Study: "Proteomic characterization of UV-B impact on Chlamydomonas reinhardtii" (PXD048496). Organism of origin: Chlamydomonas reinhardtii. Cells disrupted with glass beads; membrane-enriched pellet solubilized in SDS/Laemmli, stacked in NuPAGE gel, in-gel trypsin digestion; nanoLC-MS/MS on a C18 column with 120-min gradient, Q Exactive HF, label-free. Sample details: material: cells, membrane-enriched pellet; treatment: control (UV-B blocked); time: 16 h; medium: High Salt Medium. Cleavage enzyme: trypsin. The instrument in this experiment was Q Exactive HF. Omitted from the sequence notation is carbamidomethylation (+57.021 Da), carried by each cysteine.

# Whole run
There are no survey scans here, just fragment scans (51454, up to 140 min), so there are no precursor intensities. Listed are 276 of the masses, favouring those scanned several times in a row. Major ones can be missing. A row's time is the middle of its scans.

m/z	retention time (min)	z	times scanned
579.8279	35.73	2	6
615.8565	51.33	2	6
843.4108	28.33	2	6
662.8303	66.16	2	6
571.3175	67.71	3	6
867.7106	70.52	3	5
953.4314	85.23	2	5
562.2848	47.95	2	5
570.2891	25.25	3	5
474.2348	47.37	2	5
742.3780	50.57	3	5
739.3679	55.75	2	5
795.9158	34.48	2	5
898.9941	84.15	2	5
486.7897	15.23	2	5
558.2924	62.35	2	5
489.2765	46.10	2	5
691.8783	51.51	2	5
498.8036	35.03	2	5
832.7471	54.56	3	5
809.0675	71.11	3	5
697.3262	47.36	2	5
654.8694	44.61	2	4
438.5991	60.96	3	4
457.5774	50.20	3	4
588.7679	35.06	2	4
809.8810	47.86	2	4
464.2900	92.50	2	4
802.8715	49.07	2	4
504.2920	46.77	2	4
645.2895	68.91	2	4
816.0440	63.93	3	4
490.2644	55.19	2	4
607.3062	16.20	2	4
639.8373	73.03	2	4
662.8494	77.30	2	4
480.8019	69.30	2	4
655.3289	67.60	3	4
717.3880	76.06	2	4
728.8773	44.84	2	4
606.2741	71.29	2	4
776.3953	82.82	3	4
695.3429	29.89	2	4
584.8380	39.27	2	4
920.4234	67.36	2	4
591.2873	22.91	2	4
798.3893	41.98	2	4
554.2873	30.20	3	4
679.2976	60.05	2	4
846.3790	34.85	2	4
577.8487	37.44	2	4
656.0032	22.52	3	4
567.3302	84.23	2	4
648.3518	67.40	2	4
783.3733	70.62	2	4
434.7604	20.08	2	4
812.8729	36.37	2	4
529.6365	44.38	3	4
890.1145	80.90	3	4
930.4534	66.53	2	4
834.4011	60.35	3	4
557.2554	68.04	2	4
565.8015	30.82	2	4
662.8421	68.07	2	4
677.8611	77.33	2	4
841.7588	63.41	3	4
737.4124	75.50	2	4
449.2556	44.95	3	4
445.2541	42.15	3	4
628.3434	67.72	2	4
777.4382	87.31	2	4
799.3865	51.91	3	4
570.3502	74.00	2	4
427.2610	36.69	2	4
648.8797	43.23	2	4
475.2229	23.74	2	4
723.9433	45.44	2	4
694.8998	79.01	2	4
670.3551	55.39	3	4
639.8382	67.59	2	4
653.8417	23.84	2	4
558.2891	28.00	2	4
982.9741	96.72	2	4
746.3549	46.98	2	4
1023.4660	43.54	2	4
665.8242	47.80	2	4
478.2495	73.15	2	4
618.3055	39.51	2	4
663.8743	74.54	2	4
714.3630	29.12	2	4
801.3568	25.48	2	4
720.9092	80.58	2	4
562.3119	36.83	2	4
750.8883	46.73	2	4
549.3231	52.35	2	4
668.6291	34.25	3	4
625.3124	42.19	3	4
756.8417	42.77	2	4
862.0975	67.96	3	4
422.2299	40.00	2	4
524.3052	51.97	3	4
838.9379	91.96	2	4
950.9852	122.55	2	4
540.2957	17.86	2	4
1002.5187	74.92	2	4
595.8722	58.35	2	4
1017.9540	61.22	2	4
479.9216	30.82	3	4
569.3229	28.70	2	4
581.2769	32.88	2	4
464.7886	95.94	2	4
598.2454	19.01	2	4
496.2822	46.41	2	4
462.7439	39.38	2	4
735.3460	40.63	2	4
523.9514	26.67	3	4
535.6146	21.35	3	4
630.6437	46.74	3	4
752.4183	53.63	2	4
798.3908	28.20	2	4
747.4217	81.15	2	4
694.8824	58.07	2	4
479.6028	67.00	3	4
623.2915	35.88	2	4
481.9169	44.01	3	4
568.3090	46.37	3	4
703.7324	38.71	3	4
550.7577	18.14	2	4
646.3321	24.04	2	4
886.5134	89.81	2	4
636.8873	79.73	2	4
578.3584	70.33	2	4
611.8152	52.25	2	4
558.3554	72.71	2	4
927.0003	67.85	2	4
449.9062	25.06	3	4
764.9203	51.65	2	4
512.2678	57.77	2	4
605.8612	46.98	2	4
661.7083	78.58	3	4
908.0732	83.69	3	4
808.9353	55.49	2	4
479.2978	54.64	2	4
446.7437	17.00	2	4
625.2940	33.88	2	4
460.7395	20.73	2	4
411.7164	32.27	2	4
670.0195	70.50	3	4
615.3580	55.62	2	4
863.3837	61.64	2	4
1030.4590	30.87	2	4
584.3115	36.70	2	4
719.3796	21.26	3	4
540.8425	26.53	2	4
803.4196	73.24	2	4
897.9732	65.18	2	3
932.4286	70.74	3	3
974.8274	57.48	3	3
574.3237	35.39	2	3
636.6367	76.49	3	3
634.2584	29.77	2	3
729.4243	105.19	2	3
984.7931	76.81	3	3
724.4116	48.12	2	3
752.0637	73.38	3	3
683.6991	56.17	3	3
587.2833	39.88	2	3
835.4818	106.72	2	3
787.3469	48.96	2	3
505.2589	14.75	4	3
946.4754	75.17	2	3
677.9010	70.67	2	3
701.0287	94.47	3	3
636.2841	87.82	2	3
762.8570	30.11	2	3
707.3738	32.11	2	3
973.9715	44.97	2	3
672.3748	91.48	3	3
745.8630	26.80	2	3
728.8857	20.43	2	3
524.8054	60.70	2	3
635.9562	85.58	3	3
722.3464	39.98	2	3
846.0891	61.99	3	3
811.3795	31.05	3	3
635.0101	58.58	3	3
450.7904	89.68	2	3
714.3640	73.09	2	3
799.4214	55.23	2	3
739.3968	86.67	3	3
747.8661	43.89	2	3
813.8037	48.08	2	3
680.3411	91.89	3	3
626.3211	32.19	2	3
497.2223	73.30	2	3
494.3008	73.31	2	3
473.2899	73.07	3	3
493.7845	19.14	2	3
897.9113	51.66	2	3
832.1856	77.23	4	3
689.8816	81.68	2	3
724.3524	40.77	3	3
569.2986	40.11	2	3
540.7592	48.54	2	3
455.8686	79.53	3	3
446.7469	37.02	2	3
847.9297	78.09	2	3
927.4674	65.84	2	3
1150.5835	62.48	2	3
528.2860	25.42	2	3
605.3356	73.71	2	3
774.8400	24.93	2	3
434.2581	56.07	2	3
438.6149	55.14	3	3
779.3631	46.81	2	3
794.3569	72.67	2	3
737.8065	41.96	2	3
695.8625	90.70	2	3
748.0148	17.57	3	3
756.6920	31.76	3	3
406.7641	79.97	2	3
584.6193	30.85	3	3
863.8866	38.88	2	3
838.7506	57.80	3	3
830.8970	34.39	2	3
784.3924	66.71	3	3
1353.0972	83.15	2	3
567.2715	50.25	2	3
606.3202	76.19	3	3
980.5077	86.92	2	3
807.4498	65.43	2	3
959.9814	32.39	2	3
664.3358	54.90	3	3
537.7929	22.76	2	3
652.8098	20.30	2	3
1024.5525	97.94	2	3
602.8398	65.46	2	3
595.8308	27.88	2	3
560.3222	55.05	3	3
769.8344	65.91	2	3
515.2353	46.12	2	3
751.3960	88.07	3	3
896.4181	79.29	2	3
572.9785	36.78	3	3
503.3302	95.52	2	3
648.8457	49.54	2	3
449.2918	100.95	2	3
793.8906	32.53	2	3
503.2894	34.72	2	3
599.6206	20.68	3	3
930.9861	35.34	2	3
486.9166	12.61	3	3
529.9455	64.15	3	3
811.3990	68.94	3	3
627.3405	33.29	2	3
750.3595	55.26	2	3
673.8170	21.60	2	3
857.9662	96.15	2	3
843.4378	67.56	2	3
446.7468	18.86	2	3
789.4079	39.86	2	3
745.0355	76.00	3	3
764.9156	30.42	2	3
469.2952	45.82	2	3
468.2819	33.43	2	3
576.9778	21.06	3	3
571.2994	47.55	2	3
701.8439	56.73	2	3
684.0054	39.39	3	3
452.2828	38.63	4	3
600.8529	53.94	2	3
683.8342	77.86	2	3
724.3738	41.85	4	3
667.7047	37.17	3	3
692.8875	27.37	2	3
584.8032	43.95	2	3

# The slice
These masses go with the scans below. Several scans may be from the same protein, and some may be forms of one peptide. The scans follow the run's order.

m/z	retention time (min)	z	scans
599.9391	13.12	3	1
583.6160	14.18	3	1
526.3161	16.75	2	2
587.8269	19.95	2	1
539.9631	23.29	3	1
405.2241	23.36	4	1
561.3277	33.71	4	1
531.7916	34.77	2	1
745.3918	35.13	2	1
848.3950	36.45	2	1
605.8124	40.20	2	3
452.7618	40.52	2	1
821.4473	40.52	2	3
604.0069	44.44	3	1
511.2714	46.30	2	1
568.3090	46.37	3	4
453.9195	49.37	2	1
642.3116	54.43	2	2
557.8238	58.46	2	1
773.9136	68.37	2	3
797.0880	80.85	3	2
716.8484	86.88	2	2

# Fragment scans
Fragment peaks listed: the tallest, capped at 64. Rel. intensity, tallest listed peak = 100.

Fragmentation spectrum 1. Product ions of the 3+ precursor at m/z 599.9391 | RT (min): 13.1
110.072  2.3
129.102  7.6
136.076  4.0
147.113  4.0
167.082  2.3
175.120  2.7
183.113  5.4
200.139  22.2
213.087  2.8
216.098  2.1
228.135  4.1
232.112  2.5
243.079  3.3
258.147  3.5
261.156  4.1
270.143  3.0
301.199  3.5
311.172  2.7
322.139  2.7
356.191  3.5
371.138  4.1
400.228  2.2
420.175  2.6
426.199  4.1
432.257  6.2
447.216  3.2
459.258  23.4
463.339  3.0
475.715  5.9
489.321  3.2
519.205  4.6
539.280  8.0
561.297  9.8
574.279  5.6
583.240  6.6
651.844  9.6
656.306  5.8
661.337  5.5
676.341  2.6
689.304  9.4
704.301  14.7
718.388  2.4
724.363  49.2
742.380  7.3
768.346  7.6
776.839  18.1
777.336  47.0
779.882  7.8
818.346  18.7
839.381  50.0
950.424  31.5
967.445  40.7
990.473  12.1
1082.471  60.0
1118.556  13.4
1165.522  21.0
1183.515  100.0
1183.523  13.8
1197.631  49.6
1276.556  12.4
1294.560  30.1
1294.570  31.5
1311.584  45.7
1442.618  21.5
Peak labels:
147.113: y1
432.257: y3
561.297: y4
724.363: y5
839.381: y6
967.445: y7
1082.471: y8
1183.523: y9
1311.584: y10
1442.618: y11
228.135: b2
356.191: b3
129.102: y1-H2O
258.147: y2-H2O
950.424: y7-NH3
475.715: y7-NH3(2+)
1165.522: y9-H2O
1294.560: y10-NH3
776.839: y12-H2O(2+)
777.336: y12-NH3(2+)
200.139: a2
136.076: imm(Y)
Matches:
1. NLQMQTDQDYEREK | near certain
From: Uncharacterized protein (CHLRE_17g741450v5, A0A2K3CRS9)

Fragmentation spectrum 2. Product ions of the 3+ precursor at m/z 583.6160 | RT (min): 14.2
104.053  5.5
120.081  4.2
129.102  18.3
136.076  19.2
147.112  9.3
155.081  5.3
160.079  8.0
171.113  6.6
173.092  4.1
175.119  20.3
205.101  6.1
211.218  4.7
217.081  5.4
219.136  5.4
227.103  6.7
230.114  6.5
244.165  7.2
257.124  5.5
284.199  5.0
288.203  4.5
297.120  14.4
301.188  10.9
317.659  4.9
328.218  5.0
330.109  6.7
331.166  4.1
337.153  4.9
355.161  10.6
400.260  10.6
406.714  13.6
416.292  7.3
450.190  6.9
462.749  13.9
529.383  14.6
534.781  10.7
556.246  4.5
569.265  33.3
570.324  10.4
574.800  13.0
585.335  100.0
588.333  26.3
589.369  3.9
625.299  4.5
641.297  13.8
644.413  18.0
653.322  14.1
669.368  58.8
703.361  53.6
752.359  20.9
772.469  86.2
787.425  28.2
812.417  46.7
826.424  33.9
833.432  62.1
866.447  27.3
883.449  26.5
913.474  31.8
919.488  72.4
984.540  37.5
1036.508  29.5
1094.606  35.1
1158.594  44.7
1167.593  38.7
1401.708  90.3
Peak labels:
175.119: y1
416.292: y3
529.383: y4
644.413: y5
772.469: y7
919.488: y8
1401.708: y12
1158.594: y10-NH3
330.109: b3-H2O
205.101: a2
337.153: int PEQ-H2O
355.161: int PEQ
104.053: imm(M)
Matches:
1. MTDPEQQM(ox)GADIIKR | near certain
From: Uncharacterized protein (CHLRE_17g741450v5, A0A2K3CRS9)

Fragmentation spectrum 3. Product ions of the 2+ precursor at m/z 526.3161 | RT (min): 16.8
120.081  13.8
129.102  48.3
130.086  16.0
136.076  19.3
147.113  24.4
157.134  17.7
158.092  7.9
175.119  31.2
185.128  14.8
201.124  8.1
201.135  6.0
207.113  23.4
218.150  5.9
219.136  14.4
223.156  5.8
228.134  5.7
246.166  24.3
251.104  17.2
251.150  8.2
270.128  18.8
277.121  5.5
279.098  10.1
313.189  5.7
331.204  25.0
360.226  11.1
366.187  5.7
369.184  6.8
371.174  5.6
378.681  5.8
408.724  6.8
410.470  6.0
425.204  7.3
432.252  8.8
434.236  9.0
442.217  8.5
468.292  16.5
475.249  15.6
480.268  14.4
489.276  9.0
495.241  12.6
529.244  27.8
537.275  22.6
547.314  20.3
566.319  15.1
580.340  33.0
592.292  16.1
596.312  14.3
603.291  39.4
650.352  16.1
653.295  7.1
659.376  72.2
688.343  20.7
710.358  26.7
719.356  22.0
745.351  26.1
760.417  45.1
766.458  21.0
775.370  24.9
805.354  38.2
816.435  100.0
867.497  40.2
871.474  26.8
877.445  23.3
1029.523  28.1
Peak labels:
147.113: y1
218.150: y2
468.292: y4
766.458: y7
867.497: y8
185.128: b2
129.102: y1-H2O
130.086: y1-NH3
201.124: y2-NH3
157.134: a2
Matches:
1. ALTNAIHLAK | very likely
From: Importin N-terminal domain-containing protein (CHLRE_01g034000v5, A0A2K3E702)

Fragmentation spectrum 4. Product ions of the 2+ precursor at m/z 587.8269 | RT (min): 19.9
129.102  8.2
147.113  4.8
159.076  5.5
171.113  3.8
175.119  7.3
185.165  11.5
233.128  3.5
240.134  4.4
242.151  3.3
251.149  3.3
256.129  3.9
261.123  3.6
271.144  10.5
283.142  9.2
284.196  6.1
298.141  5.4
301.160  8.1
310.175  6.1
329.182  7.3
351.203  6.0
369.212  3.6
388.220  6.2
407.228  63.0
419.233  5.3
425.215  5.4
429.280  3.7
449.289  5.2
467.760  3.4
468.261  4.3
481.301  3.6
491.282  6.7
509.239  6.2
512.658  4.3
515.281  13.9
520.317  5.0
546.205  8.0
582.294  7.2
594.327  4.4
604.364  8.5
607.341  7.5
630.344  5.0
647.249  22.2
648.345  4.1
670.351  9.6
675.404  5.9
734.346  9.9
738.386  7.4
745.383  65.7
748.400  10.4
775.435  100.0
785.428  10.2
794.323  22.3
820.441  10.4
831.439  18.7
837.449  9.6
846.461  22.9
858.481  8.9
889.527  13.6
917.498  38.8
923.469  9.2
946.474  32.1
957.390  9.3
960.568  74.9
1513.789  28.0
Peak labels:
147.113: y1
310.175: y2
407.228: y3
520.317: y4
607.341: y5
775.435: y7
388.220: y7(2+)
846.461: y8
917.498: y9
159.076: b2
329.182: b4
129.102: y1-H2O
240.134: b3-H2O
242.151: int AVA
256.129: int PAS
369.212: int PASI
Matches:
1. SAVAAPASIPYK | near certain
From: Large ribosomal subunit protein uL4c (CHLRE_11g479500v5, Q84U22)

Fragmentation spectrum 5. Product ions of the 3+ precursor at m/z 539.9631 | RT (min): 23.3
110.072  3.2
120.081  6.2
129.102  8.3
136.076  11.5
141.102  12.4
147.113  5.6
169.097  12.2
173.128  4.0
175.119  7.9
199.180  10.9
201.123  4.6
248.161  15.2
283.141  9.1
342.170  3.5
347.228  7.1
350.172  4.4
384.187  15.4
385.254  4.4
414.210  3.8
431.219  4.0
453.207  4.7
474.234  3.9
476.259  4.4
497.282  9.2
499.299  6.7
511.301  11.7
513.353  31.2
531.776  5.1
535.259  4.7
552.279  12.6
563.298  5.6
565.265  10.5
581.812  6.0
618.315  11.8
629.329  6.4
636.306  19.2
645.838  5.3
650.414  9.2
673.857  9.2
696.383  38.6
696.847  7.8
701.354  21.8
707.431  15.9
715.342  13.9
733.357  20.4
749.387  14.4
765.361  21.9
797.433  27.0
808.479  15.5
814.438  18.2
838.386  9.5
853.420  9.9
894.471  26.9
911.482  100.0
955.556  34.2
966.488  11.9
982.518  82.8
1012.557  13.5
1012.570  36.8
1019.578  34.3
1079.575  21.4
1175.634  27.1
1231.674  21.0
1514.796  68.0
Peak labels:
147.113: y1
513.353: y4
650.414: y5
707.431: y6
808.479: y7
955.556: y8
1012.570: y9
1175.634: y10
645.838: y11(2+)
129.102: y1-H2O
199.180: a2
110.072: imm(H)
120.081: imm(F)
136.076: imm(Y)
Matches:
1. ILTDYGFTGHPLRK | near certain
From: NADH:ubiquinone oxidoreductase 30kDa subunit domain-containing protein (CHLRE_07g327400v5, A8IHL3)

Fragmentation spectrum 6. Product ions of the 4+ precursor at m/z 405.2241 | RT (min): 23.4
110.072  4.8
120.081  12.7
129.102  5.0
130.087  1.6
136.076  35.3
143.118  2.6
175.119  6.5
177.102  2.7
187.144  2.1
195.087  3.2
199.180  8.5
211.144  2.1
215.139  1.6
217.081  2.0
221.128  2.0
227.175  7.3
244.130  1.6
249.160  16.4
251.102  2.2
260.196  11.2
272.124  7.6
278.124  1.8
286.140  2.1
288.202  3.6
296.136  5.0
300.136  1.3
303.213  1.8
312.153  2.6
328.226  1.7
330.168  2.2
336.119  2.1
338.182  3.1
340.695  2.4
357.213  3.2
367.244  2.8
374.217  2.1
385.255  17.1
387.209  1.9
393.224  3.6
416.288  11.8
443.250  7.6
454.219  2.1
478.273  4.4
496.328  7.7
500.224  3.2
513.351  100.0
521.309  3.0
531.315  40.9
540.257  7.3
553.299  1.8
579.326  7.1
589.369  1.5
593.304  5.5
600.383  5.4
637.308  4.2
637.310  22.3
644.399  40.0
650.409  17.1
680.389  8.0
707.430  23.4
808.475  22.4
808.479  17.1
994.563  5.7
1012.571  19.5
Same neutral mass as scan 5, in a different charge state and at about the same time. The peaks in common include that scan's y4, y5, y6, y7 and y9.
Peak labels:
303.213: y2
513.351: y4
650.409: y5
707.430: y6
808.479: y7
478.273: y8(2+)
1012.571: y9
227.175: b2
328.226: b3
443.250: b4
129.102: y1-H2O
130.087: y1-NH3
496.328: y4-NH3
994.563: y9-H2O
199.180: a2
187.144: int LT-CO
195.087: int GH
211.144: int PL
215.139: int LT
217.081: int TD
278.124: int TGH-H2O
296.136: int TGH
312.153: int LTD-H2O
330.168: int LTD
336.119: int DYG
367.244: int PLR
110.072: imm(H)
120.081: imm(F)
136.076: imm(Y)
Matches:
1. ILTDYGFTGHPLRK | near certain
From: NADH:ubiquinone oxidoreductase 30kDa subunit domain-containing protein (CHLRE_07g327400v5, A8IHL3)

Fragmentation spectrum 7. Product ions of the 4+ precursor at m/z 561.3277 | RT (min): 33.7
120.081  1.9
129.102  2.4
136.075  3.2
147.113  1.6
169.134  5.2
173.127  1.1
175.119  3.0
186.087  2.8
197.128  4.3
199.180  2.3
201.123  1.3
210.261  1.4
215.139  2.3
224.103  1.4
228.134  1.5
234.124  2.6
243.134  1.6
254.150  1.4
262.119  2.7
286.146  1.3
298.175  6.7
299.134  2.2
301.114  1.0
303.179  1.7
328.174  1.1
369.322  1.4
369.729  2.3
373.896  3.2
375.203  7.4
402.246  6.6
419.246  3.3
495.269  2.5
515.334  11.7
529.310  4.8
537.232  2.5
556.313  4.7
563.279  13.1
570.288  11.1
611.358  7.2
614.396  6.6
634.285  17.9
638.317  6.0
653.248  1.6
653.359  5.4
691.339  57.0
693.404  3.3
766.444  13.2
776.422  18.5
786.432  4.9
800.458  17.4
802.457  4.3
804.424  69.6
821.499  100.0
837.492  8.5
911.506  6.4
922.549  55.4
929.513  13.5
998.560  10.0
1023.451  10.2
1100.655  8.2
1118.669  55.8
Peak labels:
147.113: y1
611.358: y6
821.499: y8
922.549: y9
1118.669: y11
186.087: b2
556.313: b5
653.359: b6
766.444: b7
837.492: b8
419.246: b8(2+)
129.102: y1-H2O
1100.655: y11-H2O
169.134: int VP-CO
173.127: int VT-CO
197.128: int VP
201.123: int VT
228.134: int NL
298.175: int PVT
Matches:
1. ANLKEPLATSVPVTPLGRPGPK | very likely
From: Thioredoxin domain-containing protein (CHLRE_05g243050v5, A0A2K3DSC9)

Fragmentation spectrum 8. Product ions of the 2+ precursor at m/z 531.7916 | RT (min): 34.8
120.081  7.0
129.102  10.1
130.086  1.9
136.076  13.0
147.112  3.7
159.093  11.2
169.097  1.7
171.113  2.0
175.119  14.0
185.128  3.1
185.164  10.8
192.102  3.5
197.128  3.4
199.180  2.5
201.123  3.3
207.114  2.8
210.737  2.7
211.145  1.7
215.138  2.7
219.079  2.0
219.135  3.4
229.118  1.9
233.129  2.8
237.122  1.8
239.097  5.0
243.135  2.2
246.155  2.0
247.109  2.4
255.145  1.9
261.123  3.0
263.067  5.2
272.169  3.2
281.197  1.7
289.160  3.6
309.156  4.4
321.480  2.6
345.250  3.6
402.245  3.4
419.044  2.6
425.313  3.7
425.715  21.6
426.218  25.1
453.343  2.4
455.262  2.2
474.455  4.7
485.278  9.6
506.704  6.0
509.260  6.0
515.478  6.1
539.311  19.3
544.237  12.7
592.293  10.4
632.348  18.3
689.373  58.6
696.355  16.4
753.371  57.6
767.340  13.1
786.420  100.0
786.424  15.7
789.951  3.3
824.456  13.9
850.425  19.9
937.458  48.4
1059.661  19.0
Peak labels:
175.119: y1
289.160: y2
402.245: y3
696.355: y5
753.371: y6
850.425: y7
425.715: y7(2+)
632.348: y5-CH4SO
689.373: y6-CH4SO
786.424: y7-CH4SO
185.164: a2
120.081: imm(F)
Matches:
1. LVPGFM(ox)LNR | near certain
From: ATP-dependent Clp protease proteolytic subunit (CHLRE_14g619100v5, A0A2K3CXW8)

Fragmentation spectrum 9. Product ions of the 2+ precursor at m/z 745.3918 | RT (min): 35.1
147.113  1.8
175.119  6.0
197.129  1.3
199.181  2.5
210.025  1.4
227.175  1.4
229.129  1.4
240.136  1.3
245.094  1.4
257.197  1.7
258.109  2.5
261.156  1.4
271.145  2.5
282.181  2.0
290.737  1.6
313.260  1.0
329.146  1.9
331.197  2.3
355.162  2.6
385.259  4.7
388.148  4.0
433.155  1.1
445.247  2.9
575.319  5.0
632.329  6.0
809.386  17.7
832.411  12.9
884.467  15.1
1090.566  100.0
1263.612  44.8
Relative to scan 6, this peptide measures about 128.10 Da lighter. Recurring here: that scan's b2. Shifted by that mass: that scan's y2 to 175.119 (y1 here), y4 to 385.259 (y3 here), y9 to 884.467 (y8 here).
Peak labels:
175.119: y1
385.259: y3
884.467: y8
1263.612: y11
227.175: b2
199.181: a2
Matches:
1. ILTDYGFTGHPLR | very likely
From: NADH:ubiquinone oxidoreductase 30kDa subunit domain-containing protein (CHLRE_07g327400v5, A8IHL3)

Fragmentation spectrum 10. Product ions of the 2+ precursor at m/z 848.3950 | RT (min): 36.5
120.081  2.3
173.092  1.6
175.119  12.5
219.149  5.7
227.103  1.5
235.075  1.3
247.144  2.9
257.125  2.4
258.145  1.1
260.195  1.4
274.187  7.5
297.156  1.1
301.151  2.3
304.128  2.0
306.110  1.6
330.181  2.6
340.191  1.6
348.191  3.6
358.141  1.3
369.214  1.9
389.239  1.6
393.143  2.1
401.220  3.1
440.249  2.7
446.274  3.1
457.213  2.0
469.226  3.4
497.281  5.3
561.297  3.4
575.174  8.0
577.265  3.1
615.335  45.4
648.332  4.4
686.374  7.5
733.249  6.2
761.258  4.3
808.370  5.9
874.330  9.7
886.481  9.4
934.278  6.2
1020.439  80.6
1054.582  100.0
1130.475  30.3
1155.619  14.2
Peak labels:
260.195: y2
446.274: y3
561.297: y4
648.332: y5
808.370: y6
1020.439: y8
247.144: b2
348.191: b3
1130.475: y9-H2O
330.181: b3-H2O
401.220: b4-H2O
219.149: a2
301.151: int TAQ
575.174: int PDCSD
120.081: imm(F)
Matches:
1. FVTAQQPDCSDWIK picked at isotope +1 | near certain
From: Glucose-6-phosphate 1-epimerase (CHLRE_05g234651v5, A0A2K3DSM7)

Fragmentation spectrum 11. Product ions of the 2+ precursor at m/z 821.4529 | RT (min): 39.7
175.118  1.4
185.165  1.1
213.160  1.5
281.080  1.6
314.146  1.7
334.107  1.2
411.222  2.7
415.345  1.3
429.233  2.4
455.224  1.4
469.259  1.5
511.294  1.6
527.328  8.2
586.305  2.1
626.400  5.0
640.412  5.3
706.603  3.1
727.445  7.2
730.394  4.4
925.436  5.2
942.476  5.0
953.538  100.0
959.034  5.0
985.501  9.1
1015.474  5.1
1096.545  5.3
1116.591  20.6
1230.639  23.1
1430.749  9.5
Peak labels:
175.118: y1
626.400: y6
727.445: y7
953.538: y9
1116.591: y10
1230.639: y11
213.160: b2
1096.545: b10-NH3
185.165: a2
314.146: int AQN
Matches:
1. VLAQNYPETPGLAIR | near certain
From: TPM domain-containing protein (CHLRE_15g636050v5, A8JDW2)

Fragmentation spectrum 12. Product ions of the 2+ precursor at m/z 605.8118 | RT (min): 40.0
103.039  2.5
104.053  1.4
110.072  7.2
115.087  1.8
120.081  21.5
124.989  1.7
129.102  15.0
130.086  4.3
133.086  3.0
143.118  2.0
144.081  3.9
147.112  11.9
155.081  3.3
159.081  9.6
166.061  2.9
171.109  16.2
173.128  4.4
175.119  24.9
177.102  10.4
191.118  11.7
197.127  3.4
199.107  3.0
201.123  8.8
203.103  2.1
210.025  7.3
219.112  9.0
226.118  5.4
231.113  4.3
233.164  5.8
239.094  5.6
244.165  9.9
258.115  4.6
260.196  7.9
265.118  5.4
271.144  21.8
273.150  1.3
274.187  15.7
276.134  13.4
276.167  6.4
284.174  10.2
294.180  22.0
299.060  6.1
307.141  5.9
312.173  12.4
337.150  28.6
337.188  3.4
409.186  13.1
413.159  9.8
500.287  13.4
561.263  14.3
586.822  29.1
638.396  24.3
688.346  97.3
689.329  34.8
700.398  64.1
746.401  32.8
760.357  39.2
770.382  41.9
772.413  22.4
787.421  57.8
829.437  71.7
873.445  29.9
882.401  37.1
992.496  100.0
Peak labels:
175.119: y1
274.187: y2
500.287: y4
700.398: y6
829.437: y7
992.496: y8
219.112: b2
191.118: a2
120.081: imm(F)
Matches:
1. AFYESLPEVR | very likely
From: MIF4G domain-containing protein (CHLRE_17g729250v5, A0A2K3CQV6)

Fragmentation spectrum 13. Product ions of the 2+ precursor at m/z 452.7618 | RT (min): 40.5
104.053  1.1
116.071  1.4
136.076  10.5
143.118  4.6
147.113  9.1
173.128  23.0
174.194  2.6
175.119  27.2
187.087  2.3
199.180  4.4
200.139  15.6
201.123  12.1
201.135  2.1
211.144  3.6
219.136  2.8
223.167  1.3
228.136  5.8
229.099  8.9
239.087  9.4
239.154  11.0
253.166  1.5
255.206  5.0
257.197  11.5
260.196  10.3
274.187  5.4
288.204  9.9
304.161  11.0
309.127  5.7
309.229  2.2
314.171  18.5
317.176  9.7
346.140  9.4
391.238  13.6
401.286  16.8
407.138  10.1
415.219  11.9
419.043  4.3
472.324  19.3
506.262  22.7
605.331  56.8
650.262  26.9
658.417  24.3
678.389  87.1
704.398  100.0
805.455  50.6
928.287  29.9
Peak labels:
147.113: y1
260.196: y2
391.238: y3
506.262: y4
605.331: y5
704.398: y6
201.123: b2
173.128: a2
314.171: int VVD
346.140: int VDM
415.219: int TVVD
104.053: imm(M)
Matches:
1. VTVVDMLK | near certain
From: valine--tRNA ligase (CHLRE_12g537100v5, A0A2K3D577)

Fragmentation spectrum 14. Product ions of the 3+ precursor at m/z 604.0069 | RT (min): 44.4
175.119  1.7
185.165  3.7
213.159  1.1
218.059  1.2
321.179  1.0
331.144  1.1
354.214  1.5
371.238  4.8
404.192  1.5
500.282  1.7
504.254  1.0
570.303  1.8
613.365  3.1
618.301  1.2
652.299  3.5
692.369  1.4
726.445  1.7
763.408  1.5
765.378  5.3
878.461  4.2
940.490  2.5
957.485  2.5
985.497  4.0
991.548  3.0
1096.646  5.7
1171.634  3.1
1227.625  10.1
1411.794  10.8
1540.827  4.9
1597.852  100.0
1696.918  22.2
Peak labels:
175.119: y1
371.238: y3
500.282: y4
613.365: y5
726.445: y6
1096.646: y9
1411.794: y12
1540.827: y13
1597.852: y14
1696.918: y15
213.159: b2
985.497: b9
354.214: y3-NH3
185.165: a2
Matches:
1. LVGESLDRDVIIEPVR | near certain
From: Homoserine kinase (CHLRE_02g082250v5, A8I826)
Likely interfering peptide: GCLLLAEMSSK (2+), giving b2 218.059, y3 321.179, b3 331.144, y6 652.299, y7 765.378, y8 878.461, y9 991.548

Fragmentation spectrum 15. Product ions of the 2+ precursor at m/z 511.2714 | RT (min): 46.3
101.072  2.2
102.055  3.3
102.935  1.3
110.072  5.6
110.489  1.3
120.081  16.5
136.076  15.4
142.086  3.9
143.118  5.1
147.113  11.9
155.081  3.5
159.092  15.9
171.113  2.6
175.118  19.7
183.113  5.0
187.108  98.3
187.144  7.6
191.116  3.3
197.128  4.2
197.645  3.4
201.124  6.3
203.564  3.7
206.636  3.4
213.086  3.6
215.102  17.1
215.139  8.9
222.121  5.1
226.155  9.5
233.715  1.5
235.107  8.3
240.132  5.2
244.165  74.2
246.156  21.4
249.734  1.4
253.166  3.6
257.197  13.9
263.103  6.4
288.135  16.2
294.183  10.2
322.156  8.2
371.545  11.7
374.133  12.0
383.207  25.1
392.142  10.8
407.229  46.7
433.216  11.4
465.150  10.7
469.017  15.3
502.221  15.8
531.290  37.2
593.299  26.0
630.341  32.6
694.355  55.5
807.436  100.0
Peak labels:
147.113: y1
244.165: y2
407.229: y3
694.355: y5
807.436: y6
215.102: b2
226.155: y2-H2O
187.108: a2
187.144: int LT-CO
197.128: int LT-H2O
215.139: int LT
288.135: int TW
136.076: imm(Y)
159.092: imm(W)
Matches:
1. DVLTWYPK | near certain
From: Uncharacterized protein (CHLRE_24g755497v5, A0A2K3CN34)

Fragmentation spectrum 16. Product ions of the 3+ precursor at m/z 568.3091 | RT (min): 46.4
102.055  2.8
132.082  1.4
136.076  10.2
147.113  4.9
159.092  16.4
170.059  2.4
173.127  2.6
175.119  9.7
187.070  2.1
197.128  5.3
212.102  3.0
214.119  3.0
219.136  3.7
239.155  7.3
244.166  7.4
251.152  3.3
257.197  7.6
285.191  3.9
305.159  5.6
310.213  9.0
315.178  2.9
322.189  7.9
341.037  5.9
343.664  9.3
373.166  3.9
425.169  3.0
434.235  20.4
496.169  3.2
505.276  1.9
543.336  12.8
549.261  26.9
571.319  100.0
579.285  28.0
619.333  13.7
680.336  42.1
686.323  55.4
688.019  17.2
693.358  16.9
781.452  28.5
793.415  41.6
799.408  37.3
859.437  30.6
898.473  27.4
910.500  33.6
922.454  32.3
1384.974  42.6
Peak labels:
175.119: y1
322.189: y2
579.285: y4
680.336: y5
793.415: y6
922.454: y7
571.319: b5
781.452: b7
910.500: b8
305.159: y2-NH3
239.155: b2-NH3
102.055: imm(E)
Matches:
1. RVVSEPLELTQEFR | near certain
From: NADH:ubiquinone oxidoreductase 30kDa subunit domain-containing protein (CHLRE_07g327400v5, A8IHL3)

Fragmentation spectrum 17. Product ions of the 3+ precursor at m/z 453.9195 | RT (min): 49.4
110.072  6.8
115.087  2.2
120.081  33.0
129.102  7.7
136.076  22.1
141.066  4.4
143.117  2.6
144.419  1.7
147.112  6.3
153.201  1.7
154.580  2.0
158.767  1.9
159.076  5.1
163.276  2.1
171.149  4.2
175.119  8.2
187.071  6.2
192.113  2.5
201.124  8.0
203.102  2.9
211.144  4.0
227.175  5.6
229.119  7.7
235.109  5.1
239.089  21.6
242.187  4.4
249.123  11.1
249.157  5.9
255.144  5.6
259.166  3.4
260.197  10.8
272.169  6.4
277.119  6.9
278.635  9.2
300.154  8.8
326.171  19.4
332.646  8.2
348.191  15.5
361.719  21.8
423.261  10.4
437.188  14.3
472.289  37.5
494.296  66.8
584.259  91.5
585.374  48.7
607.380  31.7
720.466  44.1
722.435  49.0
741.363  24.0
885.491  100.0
Peak labels:
175.119: y1
272.169: y2
472.289: y4
585.374: y5
722.435: y6
361.719: y6(2+)
885.491: y7
277.119: b2
255.144: y2-NH3
249.123: a2
348.191: a3
201.124: int LS
227.175: int LL
229.119: int EV
110.072: imm(H)
120.081: imm(F)
136.076: imm(Y)
Matches:
1. FEVVYHLLSPR | near certain
From: NADH:ubiquinone oxidoreductase 30kDa subunit domain-containing protein (CHLRE_07g327400v5, A8IHL3)
Likely interfering peptide: ADLIAYLK (2+), giving y1 147.112, b2 187.071, y2 260.197, b3 300.154, y3 423.261, y4 494.296, y5 607.380, y6 720.466

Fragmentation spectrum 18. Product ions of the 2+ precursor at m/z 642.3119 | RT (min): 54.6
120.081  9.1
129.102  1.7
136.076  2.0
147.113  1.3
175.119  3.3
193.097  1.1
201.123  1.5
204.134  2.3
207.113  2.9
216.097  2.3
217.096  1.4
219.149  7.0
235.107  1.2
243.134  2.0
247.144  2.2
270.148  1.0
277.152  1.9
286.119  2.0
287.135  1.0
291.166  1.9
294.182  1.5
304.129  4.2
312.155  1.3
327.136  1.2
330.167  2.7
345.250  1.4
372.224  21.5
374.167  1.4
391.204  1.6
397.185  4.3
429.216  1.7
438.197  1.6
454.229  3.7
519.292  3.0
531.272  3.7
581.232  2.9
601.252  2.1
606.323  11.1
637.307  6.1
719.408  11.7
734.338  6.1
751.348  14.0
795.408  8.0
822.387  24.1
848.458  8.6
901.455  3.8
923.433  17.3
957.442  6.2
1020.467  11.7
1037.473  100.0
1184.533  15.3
Peak labels:
175.119: y1
637.307: y4
751.348: y5
822.387: y6
923.433: y7
1037.473: y8
1184.533: y9
247.144: b2
287.135: y2-NH3
219.149: a2
216.097: int NT
120.081: imm(F)
Matches:
1. VFNTANWFER | near certain
From: NADH:ubiquinone oxidoreductase 30kDa subunit domain-containing protein (CHLRE_07g327400v5, A8IHL3)

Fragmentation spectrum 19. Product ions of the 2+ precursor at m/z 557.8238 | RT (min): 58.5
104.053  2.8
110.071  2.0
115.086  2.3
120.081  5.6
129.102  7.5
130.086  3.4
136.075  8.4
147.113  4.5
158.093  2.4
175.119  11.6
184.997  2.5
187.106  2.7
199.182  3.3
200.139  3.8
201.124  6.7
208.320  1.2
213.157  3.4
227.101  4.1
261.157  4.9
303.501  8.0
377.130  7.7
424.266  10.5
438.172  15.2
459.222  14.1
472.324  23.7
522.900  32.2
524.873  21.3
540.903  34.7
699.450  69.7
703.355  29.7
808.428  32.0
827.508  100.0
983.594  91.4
Peak labels:
175.119: y1
472.324: y4
699.450: y6
827.508: y7
983.594: y9
158.093: y1-NH3
104.053: imm(M)
Matches:
1. MGVQNILALR | near certain
From: methylenetetrahydrofolate reductase (NADH) (CHLRE_10g433600v5, A0A2K3DA10)

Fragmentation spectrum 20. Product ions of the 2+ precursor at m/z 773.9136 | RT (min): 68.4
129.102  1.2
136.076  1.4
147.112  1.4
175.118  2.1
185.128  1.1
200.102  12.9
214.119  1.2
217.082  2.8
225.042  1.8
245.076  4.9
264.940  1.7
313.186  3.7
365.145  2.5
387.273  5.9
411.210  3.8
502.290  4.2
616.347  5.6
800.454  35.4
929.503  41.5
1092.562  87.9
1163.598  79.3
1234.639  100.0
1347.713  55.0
Peak labels:
175.118: y1
387.273: y3
502.290: y4
616.347: y5
800.454: y7
929.503: y8
1092.562: y9
1163.598: y10
1234.639: y11
1347.713: y12
200.102: b2
313.186: b3
185.128: int IA
136.076: imm(Y)
Matches:
1. AQIAAYEAINDLVR | near certain
From: Importin N-terminal domain-containing protein (CHLRE_01g034000v5, A0A2K3E702)

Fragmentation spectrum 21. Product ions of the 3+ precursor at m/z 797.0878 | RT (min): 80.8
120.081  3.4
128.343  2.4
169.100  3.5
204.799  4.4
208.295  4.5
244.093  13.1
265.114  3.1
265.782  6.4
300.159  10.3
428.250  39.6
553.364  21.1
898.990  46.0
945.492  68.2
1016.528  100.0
Peak labels:
945.492: y9
1016.528: y21(2+)
428.250: b5
Matches:
1. AATLAASTLKGASNSVAEAGSQQVR picked at isotope +1 | toss-up
From: Uncharacterized protein (CHLRE_09g405450v5, A8J815), if the peptide is right

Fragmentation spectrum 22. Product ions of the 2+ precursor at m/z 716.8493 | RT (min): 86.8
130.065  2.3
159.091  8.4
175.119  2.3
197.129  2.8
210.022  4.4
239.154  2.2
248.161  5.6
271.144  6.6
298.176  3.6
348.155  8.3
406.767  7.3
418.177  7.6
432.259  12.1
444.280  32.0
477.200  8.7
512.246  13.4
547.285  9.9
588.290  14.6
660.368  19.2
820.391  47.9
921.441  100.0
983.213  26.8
Peak labels:
175.119: y1
432.259: y4
547.285: y5
660.368: y6
820.391: y7
921.441: y8
512.246: b4
298.176: a3
159.091: imm(W)
Matches:
1. (pyro)-QTLWTCLDSGLR | near certain
From: valine--tRNA ligase (CHLRE_12g537100v5, A0A2K3D577)

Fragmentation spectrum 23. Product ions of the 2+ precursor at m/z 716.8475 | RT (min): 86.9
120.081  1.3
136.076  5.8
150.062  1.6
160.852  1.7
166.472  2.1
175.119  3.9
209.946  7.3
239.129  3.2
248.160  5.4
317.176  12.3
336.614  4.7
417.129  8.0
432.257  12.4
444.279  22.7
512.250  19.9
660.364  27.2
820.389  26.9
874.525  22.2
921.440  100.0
Same precursor as scan 22 and at about the same time. The peaks in common include that scan's b4, y1, y4, y6, y7 and y8.
Peak labels:
175.119: y1
432.257: y4
660.364: y6
820.389: y7
921.440: y8
512.250: b4
Matches:
1. (pyro)-QTLWTCLDSGLR | very likely
From: valine--tRNA ligase (CHLRE_12g537100v5, A0A2K3D577)

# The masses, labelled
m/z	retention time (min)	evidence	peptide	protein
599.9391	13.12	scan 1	NLQMQTDQDYEREK	Uncharacterized protein (A0A2K3CRS9)
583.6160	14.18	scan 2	MTDPEQQM(ox)GADIIKR	Uncharacterized protein (A0A2K3CRS9)
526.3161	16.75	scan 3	ALTNAIHLAK	Importin N-terminal domain-containing protein (A0A2K3E702)
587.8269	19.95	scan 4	SAVAAPASIPYK	Large ribosomal subunit protein uL4c (Q84U22)
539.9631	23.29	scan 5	ILTDYGFTGHPLRK	NADH:ubiquinone oxidoreductase 30kDa subunit domain-containing protein (A8IHL3)
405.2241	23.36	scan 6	ILTDYGFTGHPLRK	NADH:ubiquinone oxidoreductase 30kDa subunit domain-containing protein (A8IHL3)
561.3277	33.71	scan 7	ANLKEPLATSVPVTPLGRPGPK	Thioredoxin domain-containing protein (A0A2K3DSC9)
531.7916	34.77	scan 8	LVPGFM(ox)LNR	ATP-dependent Clp protease proteolytic subunit (A0A2K3CXW8)
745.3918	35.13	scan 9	ILTDYGFTGHPLR	NADH:ubiquinone oxidoreductase 30kDa subunit domain-containing protein (A8IHL3)
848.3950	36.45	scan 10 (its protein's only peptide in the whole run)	FVTAQQPDCSDWIK picked at isotope +1	Glucose-6-phosphate 1-epimerase (A0A2K3DSM7) (rests on one peptide)
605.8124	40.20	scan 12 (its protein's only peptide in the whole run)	AFYESLPEVR	MIF4G domain-containing protein (A0A2K3CQV6) (rests on one peptide)
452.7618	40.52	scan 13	VTVVDMLK	valine--tRNA ligase (A0A2K3D577)
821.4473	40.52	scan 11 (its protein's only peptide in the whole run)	VLAQNYPETPGLAIR	TPM domain-containing protein (A8JDW2) (rests on one peptide)
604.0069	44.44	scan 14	LVGESLDRDVIIEPVR	Homoserine kinase (A8I826)
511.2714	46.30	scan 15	DVLTWYPK	Uncharacterized protein (A0A2K3CN34)
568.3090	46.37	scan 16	RVVSEPLELTQEFR	NADH:ubiquinone oxidoreductase 30kDa subunit domain-containing protein (A8IHL3)
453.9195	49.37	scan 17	FEVVYHLLSPR	NADH:ubiquinone oxidoreductase 30kDa subunit domain-containing protein (A8IHL3)
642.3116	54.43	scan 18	VFNTANWFER	NADH:ubiquinone oxidoreductase 30kDa subunit domain-containing protein (A8IHL3)
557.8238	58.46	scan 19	MGVQNILALR	methylenetetrahydrofolate reductase (NADH) (A0A2K3DA10)
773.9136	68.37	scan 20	AQIAAYEAINDLVR	Importin N-terminal domain-containing protein (A0A2K3E702)
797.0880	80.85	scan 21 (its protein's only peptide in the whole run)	AATLAASTLKGASNSVAEAGSQQVR picked at isotope +1 (uncertain)	Uncharacterized protein (A8J815), if the peptide is right (rests on one peptide)
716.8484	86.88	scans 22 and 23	(pyro)-QTLWTCLDSGLR	valine--tRNA ligase (A0A2K3D577)

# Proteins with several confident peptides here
- Scans 1 and 2: 2 peptides of Uncharacterized protein (CHLRE_17g741450v5, A0A2K3CRS9). These scans cover residues 381-394 and 463-477 of its 581 residues.
- Scans 3 and 20: 2 peptides of Importin N-terminal domain-containing protein (CHLRE_01g034000v5, A0A2K3E702). These scans cover residues 203-212 and 526-539 of its 896 residues.
- Scans 5, 6, 9, 16, 17 and 18: 5 peptides of NADH:ubiquinone oxidoreductase 30kDa subunit domain-containing protein (CHLRE_07g327400v5, A8IHL3). These scans cover residues 164-174, 197-206, 225-238 and 256-269 of its 282 residues.
- Scans 13, 22 and 23: 2 peptides of valine--tRNA ligase (CHLRE_12g537100v5, A0A2K3D577). These scans cover residues 659-666 and 1080-1091 of its 1299 residues.